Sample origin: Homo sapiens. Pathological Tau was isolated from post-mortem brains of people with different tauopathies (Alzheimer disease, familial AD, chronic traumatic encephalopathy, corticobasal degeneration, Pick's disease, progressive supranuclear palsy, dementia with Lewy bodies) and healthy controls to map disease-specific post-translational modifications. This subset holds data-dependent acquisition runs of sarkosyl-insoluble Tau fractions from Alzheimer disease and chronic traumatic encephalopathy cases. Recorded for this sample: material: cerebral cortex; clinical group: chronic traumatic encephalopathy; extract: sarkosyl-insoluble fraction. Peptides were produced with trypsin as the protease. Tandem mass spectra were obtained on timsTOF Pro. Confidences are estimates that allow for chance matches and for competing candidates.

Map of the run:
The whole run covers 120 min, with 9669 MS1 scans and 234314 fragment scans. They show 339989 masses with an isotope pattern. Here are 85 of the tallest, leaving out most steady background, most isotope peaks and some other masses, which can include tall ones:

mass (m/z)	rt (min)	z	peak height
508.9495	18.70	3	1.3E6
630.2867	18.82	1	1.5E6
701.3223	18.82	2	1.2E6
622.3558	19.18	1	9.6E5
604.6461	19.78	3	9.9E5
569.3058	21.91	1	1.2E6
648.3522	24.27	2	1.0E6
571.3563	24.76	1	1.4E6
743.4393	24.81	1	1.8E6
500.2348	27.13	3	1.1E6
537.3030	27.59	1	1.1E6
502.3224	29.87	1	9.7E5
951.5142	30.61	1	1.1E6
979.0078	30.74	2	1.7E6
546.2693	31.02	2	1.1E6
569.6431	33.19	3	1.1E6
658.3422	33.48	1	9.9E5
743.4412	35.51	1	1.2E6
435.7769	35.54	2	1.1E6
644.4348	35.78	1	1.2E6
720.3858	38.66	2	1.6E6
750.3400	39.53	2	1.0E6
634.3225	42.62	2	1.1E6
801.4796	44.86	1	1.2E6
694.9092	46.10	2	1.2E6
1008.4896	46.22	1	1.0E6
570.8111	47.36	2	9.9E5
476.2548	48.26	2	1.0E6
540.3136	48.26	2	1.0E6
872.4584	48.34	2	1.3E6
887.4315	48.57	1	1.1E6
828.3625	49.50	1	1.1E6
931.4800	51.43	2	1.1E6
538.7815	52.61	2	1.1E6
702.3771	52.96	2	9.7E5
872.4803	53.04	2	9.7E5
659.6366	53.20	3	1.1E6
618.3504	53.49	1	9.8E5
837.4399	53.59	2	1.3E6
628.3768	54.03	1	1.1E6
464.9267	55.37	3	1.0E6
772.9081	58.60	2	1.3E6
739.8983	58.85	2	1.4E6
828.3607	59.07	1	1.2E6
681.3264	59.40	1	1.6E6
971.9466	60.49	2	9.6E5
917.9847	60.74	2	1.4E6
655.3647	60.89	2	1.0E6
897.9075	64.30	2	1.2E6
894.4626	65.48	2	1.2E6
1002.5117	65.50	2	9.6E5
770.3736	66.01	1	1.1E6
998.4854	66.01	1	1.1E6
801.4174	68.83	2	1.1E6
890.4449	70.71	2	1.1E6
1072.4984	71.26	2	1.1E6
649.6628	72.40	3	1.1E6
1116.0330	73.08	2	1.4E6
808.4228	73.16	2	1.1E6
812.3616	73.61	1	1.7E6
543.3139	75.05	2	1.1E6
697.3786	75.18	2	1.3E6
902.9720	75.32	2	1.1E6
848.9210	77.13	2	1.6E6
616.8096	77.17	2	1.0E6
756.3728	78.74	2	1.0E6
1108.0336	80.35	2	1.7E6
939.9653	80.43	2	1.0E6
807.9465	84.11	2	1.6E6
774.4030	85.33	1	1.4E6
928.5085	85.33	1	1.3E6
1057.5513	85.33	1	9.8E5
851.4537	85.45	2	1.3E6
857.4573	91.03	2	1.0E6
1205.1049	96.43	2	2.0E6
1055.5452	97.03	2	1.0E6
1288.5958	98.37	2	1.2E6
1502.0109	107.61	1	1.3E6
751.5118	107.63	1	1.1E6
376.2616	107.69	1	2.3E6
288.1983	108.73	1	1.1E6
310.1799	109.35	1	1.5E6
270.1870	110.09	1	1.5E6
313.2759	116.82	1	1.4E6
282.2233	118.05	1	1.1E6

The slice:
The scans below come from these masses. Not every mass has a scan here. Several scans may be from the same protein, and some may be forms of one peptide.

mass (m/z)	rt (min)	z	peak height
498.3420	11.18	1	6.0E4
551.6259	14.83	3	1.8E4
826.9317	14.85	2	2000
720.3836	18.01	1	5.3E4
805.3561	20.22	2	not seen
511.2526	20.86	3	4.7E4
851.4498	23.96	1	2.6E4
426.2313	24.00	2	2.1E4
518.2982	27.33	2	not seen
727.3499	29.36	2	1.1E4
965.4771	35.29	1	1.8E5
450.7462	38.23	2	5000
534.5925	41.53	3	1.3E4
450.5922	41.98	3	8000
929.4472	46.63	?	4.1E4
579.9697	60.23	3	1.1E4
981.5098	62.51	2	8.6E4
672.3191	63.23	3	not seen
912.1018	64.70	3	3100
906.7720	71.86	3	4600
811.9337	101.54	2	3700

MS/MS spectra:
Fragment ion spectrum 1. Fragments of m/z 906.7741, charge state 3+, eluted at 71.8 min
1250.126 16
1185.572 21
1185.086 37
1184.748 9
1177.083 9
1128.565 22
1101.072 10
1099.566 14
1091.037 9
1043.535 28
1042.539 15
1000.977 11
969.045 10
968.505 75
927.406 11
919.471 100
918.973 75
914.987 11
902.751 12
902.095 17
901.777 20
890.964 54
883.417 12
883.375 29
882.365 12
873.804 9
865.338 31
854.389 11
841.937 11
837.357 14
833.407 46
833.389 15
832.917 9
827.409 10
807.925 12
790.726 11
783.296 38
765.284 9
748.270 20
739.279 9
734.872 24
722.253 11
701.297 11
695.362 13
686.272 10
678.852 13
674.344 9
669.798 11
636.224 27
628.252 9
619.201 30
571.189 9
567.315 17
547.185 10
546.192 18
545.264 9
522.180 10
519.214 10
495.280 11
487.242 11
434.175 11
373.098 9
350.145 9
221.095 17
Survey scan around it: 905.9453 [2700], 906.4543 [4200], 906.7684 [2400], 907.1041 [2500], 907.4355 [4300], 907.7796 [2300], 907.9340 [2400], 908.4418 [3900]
Peak annotations: y7 = 927.406, y12++ = 734.872, y14++ = 841.937, y16++ = 918.973, y17++ = 968.505, y21++ = 1185.086, b2 = 221.095, b5 = 522.180, b6 = 636.224, b7 = 783.296, b8 = 882.365, y5-NH3++ = 350.145, y14-H2O++ = 832.917, y14-NH3++ = 833.407, b6-NH3 = 619.201, b7-H2O = 765.284, b8-NH3 = 865.338, y16++ 13C = 919.471
Putative IDs:
* GYEN(+0.98)GNFVGPTIISNVKPNMTC(+71.04)YK | fairly confident, 85%
* GYENGN(+0.98)FVGPTIISNVKPNMTC(+71.04)YK | doubtful, 5%
Too few site-determining ions to place the modification firmly.
Source protein: Methylmalonate-semialdehyde/malonate-semialdehyde dehydrogenase [acylating], mitochondrial (ALDH6A1, Q02252)

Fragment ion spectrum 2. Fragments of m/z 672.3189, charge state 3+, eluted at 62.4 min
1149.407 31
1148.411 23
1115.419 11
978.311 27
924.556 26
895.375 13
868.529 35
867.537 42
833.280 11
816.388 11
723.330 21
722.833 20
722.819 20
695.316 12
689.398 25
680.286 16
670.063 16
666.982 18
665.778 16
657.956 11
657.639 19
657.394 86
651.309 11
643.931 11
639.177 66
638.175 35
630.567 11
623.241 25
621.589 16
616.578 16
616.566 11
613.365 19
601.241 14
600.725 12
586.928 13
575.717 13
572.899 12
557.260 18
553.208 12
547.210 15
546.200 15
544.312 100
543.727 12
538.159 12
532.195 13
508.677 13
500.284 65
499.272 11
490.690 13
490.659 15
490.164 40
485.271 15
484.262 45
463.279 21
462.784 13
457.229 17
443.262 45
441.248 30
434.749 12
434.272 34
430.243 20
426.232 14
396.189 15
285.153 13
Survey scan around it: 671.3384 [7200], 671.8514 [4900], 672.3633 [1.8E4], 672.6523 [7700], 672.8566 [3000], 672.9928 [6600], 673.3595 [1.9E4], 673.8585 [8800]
Peak annotations: y4 = 443.262, y5 = 544.312, y6 = 657.394, y8 = 867.537, y8++ = 434.272, y9 = 924.556, y9++ = 462.784, y14++ = 689.398, b3 = 285.153, b6 = 638.175, b10 = 978.311, b12 = 1148.411, y4-NH3 = 426.232, b12 13C = 1149.407
Putative IDs:
* VNAGDQPGADLGPLITPQAK and an iron(III) ion in place of three protons (+52.911 Da), position not fixed by the fragments | tentative, 40%
Source protein: Methylmalonate-semialdehyde/malonate-semialdehyde dehydrogenase [acylating], mitochondrial (ALDH6A1, Q02252), if the peptide is right

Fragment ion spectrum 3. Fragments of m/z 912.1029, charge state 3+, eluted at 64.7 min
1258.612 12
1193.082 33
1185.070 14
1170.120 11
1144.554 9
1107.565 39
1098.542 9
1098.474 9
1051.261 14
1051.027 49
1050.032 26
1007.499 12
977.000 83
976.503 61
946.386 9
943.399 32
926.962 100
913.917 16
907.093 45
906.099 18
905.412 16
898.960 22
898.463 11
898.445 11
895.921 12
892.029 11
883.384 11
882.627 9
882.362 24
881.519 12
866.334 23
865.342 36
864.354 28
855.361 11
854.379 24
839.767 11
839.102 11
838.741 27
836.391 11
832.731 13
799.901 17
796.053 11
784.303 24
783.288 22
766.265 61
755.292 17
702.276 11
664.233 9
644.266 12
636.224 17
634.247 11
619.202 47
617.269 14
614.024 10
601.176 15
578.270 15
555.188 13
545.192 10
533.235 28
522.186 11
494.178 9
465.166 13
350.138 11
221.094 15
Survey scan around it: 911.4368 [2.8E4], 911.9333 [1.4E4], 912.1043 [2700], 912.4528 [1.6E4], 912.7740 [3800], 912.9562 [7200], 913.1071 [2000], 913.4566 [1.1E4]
Relative to scan 1, the neutral mass is about 15.99 Da heavier. The peaks in common include that scan's b2, b5, b6, b7 and b8. Shifted by that mass, divided by the ion's charge: that scan's y7 to 943.399, y16++ to 926.962, y17++ to 976.503, y21++ to 1193.082.
Peak annotations: y7 = 943.399, y15++ = 898.463, y16++ = 926.962, y17++ = 976.503, y18++ = 1050.032, y21++ = 1193.082, y22+++ = 838.741, b2 = 221.094, b3 = 350.138, b4 = 465.166, b5 = 522.186, b6 = 636.224, b7 = 783.288, b8 = 882.362, y8-CH4SO = 1007.499, y19-NH3++ = 1098.542, b6-NH3 = 619.202, b7-NH3 = 766.265, b8-H2O = 864.354, b8-NH3 = 865.342, p-H2O+++ = 906.099, y15++ 13C = 898.960, y17++ 13C = 977.000
Putative IDs:
* GYEN(+0.98)GNFVGPTIISNVKPNM(+15.99)TC(+71.04)YK | fairly confident, 90%
Source protein: Methylmalonate-semialdehyde/malonate-semialdehyde dehydrogenase [acylating], mitochondrial (ALDH6A1, Q02252)

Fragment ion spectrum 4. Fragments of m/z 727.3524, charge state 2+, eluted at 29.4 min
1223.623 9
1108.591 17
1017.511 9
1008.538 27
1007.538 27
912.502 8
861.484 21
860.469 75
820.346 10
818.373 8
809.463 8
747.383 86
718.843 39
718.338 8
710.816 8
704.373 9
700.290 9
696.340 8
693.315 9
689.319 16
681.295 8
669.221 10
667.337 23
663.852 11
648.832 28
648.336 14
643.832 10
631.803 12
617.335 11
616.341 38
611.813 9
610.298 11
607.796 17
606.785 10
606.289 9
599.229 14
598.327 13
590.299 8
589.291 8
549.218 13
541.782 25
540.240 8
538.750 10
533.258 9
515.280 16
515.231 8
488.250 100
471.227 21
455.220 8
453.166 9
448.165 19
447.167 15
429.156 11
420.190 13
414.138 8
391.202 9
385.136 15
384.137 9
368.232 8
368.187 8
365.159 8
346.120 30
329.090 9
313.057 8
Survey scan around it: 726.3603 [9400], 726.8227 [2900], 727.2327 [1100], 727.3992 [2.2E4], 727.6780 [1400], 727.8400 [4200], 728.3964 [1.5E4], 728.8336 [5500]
Peak annotations: y4 = 488.250, y5 = 616.341, y6 = 747.383, y7 = 860.469, y8 = 1007.538, y9 = 1108.591, y10++ = 611.813, b3 = 346.120, b4 = 447.167, y4-NH3 = 471.227, y5-H2O = 598.327, b3-NH3 = 329.090, b4-H2O = 429.156, b6-H2O = 689.319, b7-H2O = 820.346, p-H2O++ = 718.338, p-NH3++ = 718.843, int(GNTF) = 420.190, y8 13C = 1008.538
Putative IDs:
* C(+71.04)GNTFLMKPSER | confident, 99%
Source protein: Methylmalonate-semialdehyde/malonate-semialdehyde dehydrogenase [acylating], mitochondrial (ALDH6A1, Q02252)

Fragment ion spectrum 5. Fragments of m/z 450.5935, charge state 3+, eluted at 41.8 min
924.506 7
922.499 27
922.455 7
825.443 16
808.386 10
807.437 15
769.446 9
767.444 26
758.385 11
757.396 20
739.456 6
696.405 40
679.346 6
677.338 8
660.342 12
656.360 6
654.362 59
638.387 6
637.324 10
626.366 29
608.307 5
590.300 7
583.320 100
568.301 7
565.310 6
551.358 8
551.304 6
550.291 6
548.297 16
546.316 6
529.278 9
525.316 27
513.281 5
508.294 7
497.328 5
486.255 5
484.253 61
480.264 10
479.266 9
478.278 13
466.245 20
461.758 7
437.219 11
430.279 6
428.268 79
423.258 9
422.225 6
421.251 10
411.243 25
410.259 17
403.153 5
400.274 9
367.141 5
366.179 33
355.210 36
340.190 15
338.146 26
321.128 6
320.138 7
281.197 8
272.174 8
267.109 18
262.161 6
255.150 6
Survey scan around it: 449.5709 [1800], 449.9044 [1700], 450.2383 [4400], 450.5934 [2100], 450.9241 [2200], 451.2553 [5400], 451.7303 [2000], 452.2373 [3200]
Peak annotations: y3 = 355.210, y4 = 484.253, y5 = 583.320, y6 = 696.405, y7 = 825.443, y8 = 922.499, y8++ = 461.758, b3 = 428.268, b4 = 525.316, b5 = 654.362, b6 = 767.444, y4-H2O = 466.245, y5-H2O = 565.310, y6-NH3++ = 340.190, y7-H2O = 807.437, b3-H2O = 410.259, b3-NH3 = 411.243, b4-NH3 = 508.294, a3 = 400.274, a4 = 497.328, a5 = 626.366, a6 = 739.456, int(EH) = 267.109, int(EHA-H2O) = 320.138, int(EHA) = 338.146, int(VEH) = 366.179, int(PELVE) = 568.301
Putative IDs:
* KWLPELVEHAK | confident, 99%
Source protein: Methylmalonate-semialdehyde/malonate-semialdehyde dehydrogenase [acylating], mitochondrial (ALDH6A1, Q02252)

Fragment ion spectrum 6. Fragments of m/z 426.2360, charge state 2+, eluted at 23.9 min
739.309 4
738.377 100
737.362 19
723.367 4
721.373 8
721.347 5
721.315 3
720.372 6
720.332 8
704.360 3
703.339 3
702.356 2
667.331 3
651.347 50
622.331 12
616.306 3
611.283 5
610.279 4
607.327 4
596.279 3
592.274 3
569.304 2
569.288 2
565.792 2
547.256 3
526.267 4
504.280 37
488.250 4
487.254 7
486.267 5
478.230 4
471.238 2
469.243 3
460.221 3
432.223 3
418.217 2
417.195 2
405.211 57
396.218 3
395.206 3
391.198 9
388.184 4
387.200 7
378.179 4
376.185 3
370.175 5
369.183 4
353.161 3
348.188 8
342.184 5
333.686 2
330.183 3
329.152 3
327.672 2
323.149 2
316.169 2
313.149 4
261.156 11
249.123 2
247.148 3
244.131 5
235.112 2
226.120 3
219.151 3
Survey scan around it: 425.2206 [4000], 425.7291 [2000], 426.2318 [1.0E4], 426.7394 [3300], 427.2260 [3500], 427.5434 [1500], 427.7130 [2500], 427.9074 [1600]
Peak annotations: y2 = 261.156, y4 = 405.211, y6 = 651.347, y7 = 738.377, b3 = 348.188, b5 = 504.280, y2-NH3 = 244.131, y4-H2O = 387.200, y4-NH3 = 388.184, y5-NH3 = 487.254, y7-H2O = 720.372, y7-NH3 = 721.347, b3-H2O = 330.183, b5-H2O = 486.267, int(SFVG) = 391.198
Putative IDs:
* ISFVGSNK | confident, 99%
Source protein: Methylmalonate-semialdehyde/malonate-semialdehyde dehydrogenase [acylating], mitochondrial (ALDH6A1, Q02252)

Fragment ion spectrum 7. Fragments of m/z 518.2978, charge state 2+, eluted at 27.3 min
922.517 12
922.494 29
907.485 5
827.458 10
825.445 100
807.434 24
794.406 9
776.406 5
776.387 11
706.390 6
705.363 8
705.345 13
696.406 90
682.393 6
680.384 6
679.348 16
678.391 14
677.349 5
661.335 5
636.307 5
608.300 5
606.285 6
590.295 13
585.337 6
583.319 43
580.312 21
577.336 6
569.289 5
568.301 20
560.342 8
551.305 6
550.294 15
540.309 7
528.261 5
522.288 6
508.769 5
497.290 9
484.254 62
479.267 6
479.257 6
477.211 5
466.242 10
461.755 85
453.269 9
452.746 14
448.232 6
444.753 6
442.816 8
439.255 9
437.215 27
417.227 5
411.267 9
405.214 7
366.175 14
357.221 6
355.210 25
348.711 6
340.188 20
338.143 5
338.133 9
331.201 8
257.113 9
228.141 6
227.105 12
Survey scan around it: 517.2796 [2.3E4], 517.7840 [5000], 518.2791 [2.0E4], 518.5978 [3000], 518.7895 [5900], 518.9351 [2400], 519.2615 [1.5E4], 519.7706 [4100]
Compared with scan 5, this peptide measures about 314.18 Da lighter. The peaks in common include that scan's y3, y4, y5, y6, y7, y8 and y8++. Shifted by that mass: scan 5's b5 to 340.188 (b3 here), b6 to 453.269 (b4 here).
Peak annotations: y3 = 355.210, y4 = 484.254, y5 = 583.319, y6 = 696.406, y6++ = 348.711, y7 = 825.445, y8 = 922.494, y8++ = 461.755, b3 = 340.188, b4 = 453.269, y4-H2O = 466.242, y6-H2O = 678.391, y7-H2O = 807.434, y8-H2O++ = 452.746, int(PE) = 227.105, int(VEHA) = 437.215, int(PELV) = 439.255, int(PELVE) = 568.301, int(PELVEH) = 705.363
Putative IDs:
* LPELVEHAK | confident, 99%
Source protein: Methylmalonate-semialdehyde/malonate-semialdehyde dehydrogenase [acylating], mitochondrial (ALDH6A1, Q02252)

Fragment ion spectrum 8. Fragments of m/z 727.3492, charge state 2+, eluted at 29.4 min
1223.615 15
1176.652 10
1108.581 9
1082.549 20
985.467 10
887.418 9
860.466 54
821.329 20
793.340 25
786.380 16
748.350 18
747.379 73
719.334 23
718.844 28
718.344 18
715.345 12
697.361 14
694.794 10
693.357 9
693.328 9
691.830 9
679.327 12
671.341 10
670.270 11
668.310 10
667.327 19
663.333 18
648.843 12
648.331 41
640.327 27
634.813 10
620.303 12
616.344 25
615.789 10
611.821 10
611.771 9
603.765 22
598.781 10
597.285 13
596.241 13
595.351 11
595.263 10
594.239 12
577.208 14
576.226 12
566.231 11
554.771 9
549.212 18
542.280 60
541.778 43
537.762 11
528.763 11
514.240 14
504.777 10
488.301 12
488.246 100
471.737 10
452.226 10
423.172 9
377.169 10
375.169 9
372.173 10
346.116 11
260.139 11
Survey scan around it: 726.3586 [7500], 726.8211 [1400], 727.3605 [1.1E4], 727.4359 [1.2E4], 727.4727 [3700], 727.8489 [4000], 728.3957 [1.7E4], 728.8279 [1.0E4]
The same precursor as scan 4 and at about the same time. The peaks in common include that scan's b3, y4, y5, y6, y7, y9 and y10++.
Peak annotations: y4 = 488.246, y5 = 616.344, y6 = 747.379, y7 = 860.466, y9 = 1108.581, y10++ = 611.821, y11++ = 640.327, b3 = 346.116, b5 = 594.239, b5-H2O = 576.226, b5-NH3 = 577.208, b7-NH3 = 821.329, p-H2O++ = 718.344, p-NH3++ = 718.844
Putative IDs:
* C(+71.04)GNTFLMKPSER | confident, 99%
Source protein: Methylmalonate-semialdehyde/malonate-semialdehyde dehydrogenase [acylating], mitochondrial (ALDH6A1, Q02252)

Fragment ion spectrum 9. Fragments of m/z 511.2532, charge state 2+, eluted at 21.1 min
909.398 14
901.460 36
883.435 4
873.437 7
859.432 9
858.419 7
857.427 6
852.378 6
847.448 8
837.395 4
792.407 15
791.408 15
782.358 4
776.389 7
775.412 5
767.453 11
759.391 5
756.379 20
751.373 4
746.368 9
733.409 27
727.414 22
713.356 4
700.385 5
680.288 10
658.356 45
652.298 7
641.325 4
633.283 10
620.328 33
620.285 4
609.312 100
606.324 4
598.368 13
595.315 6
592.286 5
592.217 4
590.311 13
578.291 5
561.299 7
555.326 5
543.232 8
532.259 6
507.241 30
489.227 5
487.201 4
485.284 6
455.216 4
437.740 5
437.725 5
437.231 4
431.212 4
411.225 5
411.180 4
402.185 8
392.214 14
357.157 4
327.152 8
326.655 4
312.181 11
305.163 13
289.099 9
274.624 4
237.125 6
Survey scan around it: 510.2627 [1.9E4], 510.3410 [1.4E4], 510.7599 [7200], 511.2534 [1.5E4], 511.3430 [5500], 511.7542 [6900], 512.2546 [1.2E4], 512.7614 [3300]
Peak annotations: y4 = 392.214, y5 = 507.241, y6 = 620.328, y7 = 733.409, y8 = 847.448, b2 = 289.099, b3 = 402.185, y5-H2O = 489.227
Putative IDs:
* C(+71.04)NLIDSGTK | confident, 99%
Source protein: Methylmalonate-semialdehyde/malonate-semialdehyde dehydrogenase [acylating], mitochondrial (ALDH6A1, Q02252)

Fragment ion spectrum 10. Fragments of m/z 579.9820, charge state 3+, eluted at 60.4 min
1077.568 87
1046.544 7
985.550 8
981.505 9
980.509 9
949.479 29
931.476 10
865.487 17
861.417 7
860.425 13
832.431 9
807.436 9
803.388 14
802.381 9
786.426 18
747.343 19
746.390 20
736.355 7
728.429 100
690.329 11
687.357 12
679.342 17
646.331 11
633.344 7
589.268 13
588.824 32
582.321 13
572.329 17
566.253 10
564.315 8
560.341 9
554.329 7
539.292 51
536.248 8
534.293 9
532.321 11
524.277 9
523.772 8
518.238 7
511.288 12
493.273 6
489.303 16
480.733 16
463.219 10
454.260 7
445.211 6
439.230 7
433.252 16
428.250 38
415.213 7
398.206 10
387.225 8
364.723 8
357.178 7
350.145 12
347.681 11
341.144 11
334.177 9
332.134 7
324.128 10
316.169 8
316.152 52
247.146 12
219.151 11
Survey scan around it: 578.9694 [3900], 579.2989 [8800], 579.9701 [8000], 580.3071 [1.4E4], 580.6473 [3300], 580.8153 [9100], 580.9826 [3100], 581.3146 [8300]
Peak annotations: y5 = 489.303, y6 = 560.341, y8 = 728.429, y8++ = 364.723, y9 = 865.487, y9++ = 433.252, y10 = 980.509, y11 = 1077.568, y11++ = 539.292, y12++ = 588.824, y13++ = 646.331, y15++ = 746.390, b2 = 247.146, b3 = 334.177, b3-H2O = 316.169, a2 = 219.151, int(SLD) = 316.152, int(PDH) = 350.145, int(PAATG) = 398.206, int(FSLD) = 463.219, int(PAATGL) = 511.288, int(PDHPA) = 518.238, int(PDHPAA) = 589.268, y10 13C = 981.505
Putative IDs:
* VFSLDVPDHPAATGLAK | confident, 99%
Source protein: Protein phosphatase 1 regulatory subunit 29 (ELFN2, Q5R3F8)

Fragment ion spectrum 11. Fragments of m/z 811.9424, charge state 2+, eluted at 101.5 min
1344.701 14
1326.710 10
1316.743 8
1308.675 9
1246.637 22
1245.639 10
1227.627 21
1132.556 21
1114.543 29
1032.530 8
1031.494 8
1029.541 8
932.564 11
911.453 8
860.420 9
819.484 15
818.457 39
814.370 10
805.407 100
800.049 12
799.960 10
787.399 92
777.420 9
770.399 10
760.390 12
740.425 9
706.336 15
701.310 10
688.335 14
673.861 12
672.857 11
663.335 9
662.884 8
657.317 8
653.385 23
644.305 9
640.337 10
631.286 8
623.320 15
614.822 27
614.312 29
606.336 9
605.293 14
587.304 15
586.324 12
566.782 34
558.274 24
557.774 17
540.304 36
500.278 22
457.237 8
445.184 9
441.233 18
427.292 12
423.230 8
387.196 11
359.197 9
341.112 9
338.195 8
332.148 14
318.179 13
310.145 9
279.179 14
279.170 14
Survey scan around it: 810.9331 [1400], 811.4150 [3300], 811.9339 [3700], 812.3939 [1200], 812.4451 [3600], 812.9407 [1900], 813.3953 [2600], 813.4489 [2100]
Peak annotations: y2 = 279.170, y7 = 818.457, b3 = 318.179, b6 = 605.293, b8 = 805.407, b10 = 1031.494, b11 = 1132.556, b12 = 1245.639, b13 = 1344.701, b4-H2O = 387.196, b8-H2O = 787.399, b11-H2O = 1114.543, b12-H2O = 1227.627, b13-H2O = 1326.710, int(TLVI) = 427.292, int(LPET) = 441.233, int(PETLV) = 540.304, int(PETLVI) = 653.385
Putative IDs:
* FAVSAESLPETLVIF | confident, 99%
Source protein: Cytoplasmic dynein 1 light intermediate chain 2 (DYNC1LI2, O43237)

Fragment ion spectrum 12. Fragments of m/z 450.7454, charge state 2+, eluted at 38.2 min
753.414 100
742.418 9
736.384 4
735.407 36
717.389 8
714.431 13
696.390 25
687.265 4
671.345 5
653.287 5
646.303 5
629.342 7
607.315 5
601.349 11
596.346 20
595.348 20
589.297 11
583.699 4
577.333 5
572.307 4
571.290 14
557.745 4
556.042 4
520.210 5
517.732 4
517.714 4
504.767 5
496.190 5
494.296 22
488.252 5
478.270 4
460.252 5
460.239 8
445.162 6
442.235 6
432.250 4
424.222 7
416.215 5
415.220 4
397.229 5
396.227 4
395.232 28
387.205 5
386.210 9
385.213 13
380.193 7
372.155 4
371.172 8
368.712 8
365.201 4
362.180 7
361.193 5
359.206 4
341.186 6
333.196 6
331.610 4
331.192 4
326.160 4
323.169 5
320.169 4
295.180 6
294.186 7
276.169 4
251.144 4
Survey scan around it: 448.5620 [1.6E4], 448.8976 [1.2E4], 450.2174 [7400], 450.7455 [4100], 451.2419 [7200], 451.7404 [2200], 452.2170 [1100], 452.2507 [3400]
Peak annotations: y2 = 294.186, y3 = 395.232, y4 = 494.296, y5 = 595.348, y6 = 696.390, y7 = 753.414, b6 = 607.315, y5-H2O = 577.333, y7-H2O = 735.407, y7-NH3 = 736.384, b5-H2O = 488.252, b6-H2O = 589.297, p-NH3++ = 442.235
Putative IDs:
* FGTTVTFK | confident, 99%
Source protein: V-type proton ATPase subunit S1 (ATP6AP1, Q15904)

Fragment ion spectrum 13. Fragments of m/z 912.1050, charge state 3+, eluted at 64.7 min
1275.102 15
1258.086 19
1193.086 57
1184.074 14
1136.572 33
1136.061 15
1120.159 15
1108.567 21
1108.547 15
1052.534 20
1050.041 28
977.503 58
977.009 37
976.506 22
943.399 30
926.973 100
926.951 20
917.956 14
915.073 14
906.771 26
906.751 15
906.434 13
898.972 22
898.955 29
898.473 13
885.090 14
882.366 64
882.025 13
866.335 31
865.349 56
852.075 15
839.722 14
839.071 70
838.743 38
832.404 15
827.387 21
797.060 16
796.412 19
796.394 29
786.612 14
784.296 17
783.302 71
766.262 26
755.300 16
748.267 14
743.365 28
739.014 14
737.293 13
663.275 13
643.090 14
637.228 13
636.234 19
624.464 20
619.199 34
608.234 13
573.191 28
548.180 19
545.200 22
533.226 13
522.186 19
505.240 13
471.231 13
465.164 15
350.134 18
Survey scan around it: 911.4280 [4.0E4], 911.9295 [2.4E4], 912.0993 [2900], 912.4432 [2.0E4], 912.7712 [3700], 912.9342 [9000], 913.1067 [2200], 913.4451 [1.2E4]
Same precursor as scan 3 and at about the same time. Recurring here: scan 3's b7, b8, y7, y16++, y17++, y18++, y21++ and y22+++.
Peak annotations: y7 = 943.399, y16++ = 926.973, y17++ = 976.506, y18++ = 1050.041, y21++ = 1193.086, y22+++ = 838.743, b3 = 350.134, b4 = 465.164, b5 = 522.186, b6 = 636.234, b7 = 783.302, b8 = 882.366, y21-H2O++ = 1184.074, b6-NH3 = 619.199, b8-NH3 = 865.349, a6 = 608.234, a7 = 755.300, p-NH3+++ = 906.434, y22+++ 13C = 839.071, p-NH3+++ 13C = 906.771, y17++ 13C = 977.009, y17++ 13C2 = 977.503
Putative IDs:
* GYEN(+0.98)GNFVGPTIISNVKPNM(+15.99)TC(+71.04)YK | leaning, 80%
* GYEN(+0.98)GNFVGPTIISNVKP(+15.99)NMTC(+71.04)YK | doubtful, 5%
Too few site-determining ions to place the modification firmly.
Source protein: Methylmalonate-semialdehyde/malonate-semialdehyde dehydrogenase [acylating], mitochondrial (ALDH6A1, Q02252)

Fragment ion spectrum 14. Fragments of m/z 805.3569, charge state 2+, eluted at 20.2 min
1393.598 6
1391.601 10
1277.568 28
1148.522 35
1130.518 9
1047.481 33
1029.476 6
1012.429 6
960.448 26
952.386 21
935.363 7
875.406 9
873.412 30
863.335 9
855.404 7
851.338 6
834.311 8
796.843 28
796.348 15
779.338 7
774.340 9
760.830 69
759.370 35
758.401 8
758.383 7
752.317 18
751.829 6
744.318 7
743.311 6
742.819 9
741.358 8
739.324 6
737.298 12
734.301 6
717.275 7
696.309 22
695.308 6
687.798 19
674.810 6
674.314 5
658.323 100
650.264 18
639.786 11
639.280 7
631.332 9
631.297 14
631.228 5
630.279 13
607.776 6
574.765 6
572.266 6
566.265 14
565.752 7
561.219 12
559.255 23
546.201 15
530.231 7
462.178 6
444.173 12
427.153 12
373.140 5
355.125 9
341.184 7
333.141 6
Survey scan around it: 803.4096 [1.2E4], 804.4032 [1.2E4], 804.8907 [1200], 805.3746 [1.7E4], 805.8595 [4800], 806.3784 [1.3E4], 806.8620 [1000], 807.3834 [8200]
Peak annotations: y3 = 333.141, y4 = 462.178, y6 = 650.264, y7 = 737.298, y8 = 851.338, y9 = 952.386, b3 = 341.184, b5 = 559.255, b6 = 658.323, b7 = 759.370, b8 = 873.412, b9 = 960.448, b10 = 1047.481, b11 = 1148.522, b11++ = 574.765, b12 = 1277.568, b12++ = 639.280, b13 = 1391.601, b13++ = 696.309, b14++ = 760.830, y4-H2O = 444.173, y5-NH3 = 546.201, y8-NH3 = 834.311, y9-NH3 = 935.363, b7-H2O = 741.358, b8-H2O = 855.404, b10-H2O = 1029.476, b11-H2O = 1130.518, b12-H2O++ = 630.279, b13-NH3++ = 687.798, b14-H2O++ = 751.829, b14-NH3++ = 752.317, p-H2O++ = 796.348, p-NH3++ = 796.843, int(PDSMV) = 530.231, b12++ 13C = 639.786
Putative IDs:
* KPDSMVTNSSTENEA | confident, 99%
Source protein: Cytoplasmic dynein 1 light intermediate chain 2 (DYNC1LI2, O43237)

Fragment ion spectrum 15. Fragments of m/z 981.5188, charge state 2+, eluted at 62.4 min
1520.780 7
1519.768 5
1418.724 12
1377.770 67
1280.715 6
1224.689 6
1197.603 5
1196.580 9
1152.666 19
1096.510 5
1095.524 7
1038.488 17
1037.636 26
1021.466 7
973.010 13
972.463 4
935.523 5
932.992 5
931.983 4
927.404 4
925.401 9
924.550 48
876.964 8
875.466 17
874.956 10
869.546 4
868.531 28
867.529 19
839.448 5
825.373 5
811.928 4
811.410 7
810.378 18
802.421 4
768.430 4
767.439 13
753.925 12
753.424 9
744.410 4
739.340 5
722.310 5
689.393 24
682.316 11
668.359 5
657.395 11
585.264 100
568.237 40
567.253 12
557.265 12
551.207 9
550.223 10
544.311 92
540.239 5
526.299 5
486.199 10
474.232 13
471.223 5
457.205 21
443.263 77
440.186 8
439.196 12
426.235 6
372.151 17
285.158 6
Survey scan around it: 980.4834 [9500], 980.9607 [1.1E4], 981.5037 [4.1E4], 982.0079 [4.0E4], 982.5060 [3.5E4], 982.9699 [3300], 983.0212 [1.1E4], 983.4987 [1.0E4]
Peak annotations: y4 = 443.263, y5 = 544.311, y6 = 657.395, y8 = 867.529, y9 = 924.550, y10 = 1037.636, y11 = 1152.666, y13 = 1280.715, y14 = 1377.770, y14++ = 689.393, y15++ = 753.424, y17++ = 839.448, y18++ = 874.956, y19++ = 931.983, b3 = 285.158, b5 = 457.205, b6 = 585.264, b7 = 682.316, b8 = 739.340, b9 = 810.378, b10 = 925.401, b11 = 1038.488, b12 = 1095.524, b15 = 1418.724, b16 = 1519.768, y4-NH3 = 426.235, y5-H2O = 526.299, y15-H2O++ = 744.410, y16-NH3++ = 802.421, b5-H2O = 439.196, b5-NH3 = 440.186, b6-H2O = 567.253, b6-NH3 = 568.237, b8-NH3 = 722.310, b11-NH3 = 1021.466, p-NH3++ = 973.010, int(AGDQ) = 372.151, y15++ 13C = 753.925, b16 13C = 1520.780
Putative IDs:
* VNAGDQPGADLGPLITPQAK | confident, 99%
Source protein: Methylmalonate-semialdehyde/malonate-semialdehyde dehydrogenase [acylating], mitochondrial (ALDH6A1, Q02252)

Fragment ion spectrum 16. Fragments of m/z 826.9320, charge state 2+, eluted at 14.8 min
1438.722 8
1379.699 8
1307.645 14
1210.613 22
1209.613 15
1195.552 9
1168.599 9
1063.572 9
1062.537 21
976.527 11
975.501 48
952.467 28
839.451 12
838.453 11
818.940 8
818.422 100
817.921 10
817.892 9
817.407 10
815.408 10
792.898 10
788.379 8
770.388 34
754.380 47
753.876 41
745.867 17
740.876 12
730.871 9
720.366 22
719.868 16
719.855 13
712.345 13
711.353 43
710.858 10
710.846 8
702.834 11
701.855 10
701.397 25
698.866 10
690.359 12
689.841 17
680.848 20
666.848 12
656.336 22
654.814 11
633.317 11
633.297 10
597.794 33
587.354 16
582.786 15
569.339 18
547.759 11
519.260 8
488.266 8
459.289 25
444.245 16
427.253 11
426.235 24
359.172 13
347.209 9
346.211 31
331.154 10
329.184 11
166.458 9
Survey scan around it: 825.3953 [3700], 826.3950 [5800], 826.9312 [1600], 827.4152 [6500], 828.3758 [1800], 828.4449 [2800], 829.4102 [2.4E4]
Peak annotations: y3 = 346.211, y4 = 459.289, y5 = 587.354, y6 = 701.397, y7 = 838.453, y8 = 975.501, y8++ = 488.266, y9 = 1062.537, y10 = 1209.613, y12 = 1438.722, y12++ = 719.868, y13++ = 770.388, b4 = 444.245, b7 = 815.408, b8 = 952.467, b10++ = 597.794, b11 = 1307.645, b12++ = 689.841, b13++ = 753.876, y3-NH3 = 329.184, y12-H2O++ = 710.858, y12-NH3++ = 711.353, b4-H2O = 426.235, b12-H2O++ = 680.848, p-H2O++ = 817.921, p-NH3++ = 818.422, y12++ 13C = 720.366, b13++ 13C = 754.380, y7 13C = 839.451, y10 13C = 1210.613
Putative IDs:
* ITQTFSHHNQLAQK | confident, 99%
Source protein: Nuclear migration protein nudC (NUDC, Q9Y266)

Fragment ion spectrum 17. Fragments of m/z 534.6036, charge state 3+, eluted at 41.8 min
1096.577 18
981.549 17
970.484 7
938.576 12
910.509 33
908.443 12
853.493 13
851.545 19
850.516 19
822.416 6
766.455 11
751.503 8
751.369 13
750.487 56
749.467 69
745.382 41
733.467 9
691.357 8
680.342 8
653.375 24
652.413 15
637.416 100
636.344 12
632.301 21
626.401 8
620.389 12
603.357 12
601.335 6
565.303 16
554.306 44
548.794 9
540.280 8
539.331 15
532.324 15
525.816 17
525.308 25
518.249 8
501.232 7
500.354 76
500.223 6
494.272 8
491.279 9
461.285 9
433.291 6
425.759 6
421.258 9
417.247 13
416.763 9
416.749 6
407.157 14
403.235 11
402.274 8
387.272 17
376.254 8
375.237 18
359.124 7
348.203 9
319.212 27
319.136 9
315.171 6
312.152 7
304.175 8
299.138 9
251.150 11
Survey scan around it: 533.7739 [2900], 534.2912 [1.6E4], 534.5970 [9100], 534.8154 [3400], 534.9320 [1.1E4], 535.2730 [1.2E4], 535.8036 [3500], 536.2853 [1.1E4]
Peak annotations: y4 = 417.247, y5 = 554.306, y6 = 653.375, y7 = 766.455, y8 = 853.493, y9 = 910.509, y10 = 981.549, y10++ = 491.279, y11 = 1096.577, y11++ = 548.794, y14++ = 691.357, b4 = 407.157, y6-NH3 = 636.344, y11-NH3++ = 540.280, int(IVHA) = 421.258
Putative IDs:
* YGADVDAGSIVHAAQK | confident, 99%
Source protein: Protein phosphatase 1 regulatory subunit 29 (ELFN2, Q5R3F8)

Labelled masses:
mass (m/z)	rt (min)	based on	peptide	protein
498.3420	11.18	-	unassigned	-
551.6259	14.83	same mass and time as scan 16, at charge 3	ITQTFSHHNQLAQK	NUDC
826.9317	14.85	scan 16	ITQTFSHHNQLAQK	NUDC
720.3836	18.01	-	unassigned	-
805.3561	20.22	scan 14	KPDSMVTNSSTENEA	DYNC1LI2
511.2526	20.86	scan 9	C(+71.04)NLIDSGTK	ALDH6A1
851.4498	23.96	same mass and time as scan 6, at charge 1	ISFVGSNK	ALDH6A1
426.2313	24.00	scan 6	ISFVGSNK	ALDH6A1
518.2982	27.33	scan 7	LPELVEHAK	ALDH6A1
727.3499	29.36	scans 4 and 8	C(+71.04)GNTFLMKPSER	ALDH6A1
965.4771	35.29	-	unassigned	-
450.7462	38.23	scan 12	FGTTVTFK	ATP6AP1
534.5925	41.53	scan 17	YGADVDAGSIVHAAQK	ELFN2
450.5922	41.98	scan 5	KWLPELVEHAK	ALDH6A1
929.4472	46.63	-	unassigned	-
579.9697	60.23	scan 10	VFSLDVPDHPAATGLAK	ELFN2
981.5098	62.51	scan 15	VNAGDQPGADLGPLITPQAK	ALDH6A1
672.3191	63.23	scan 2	VNAGDQPGADLGPLITPQAK + an iron(III) ion in place of three protons (+52.911 Da) (site open) (only a guess)	ALDH6A1, if the peptide is right
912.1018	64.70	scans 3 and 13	GYEN(+0.98)GNFVGPTIISNVKPNM(+15.99)TC(+71.04)YK	ALDH6A1
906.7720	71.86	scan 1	GYEN(+0.98)GNFVGPTIISNVKPNMTC(+71.04)YK (site uncertain)	ALDH6A1
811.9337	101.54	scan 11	FAVSAESLPETLVIF	DYNC1LI2

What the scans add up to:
- Scans 1, 3, 4, 5, 6, 7, 8, 9, 13 and 15: 7 peptides of Methylmalonate-semialdehyde/malonate-semialdehyde dehydrogenase [acylating], mitochondrial (ALDH6A1, Q02252). These scans cover residues 202-213, 257-264, 331-341, 345-364, 368-376 and 392-415 of its 535 residues. Scan 2 may belong here too.
- Scans 10 and 17: 2 peptides of Protein phosphatase 1 regulatory subunit 29 (ELFN2, Q5R3F8). These scans cover residues 443-458 and 642-658 of its 820 residues.
- Scans 11 and 14: 2 peptides of Cytoplasmic dynein 1 light intermediate chain 2 (DYNC1LI2, O43237). These scans cover residues 121-135 and 478-492 of its 492 residues.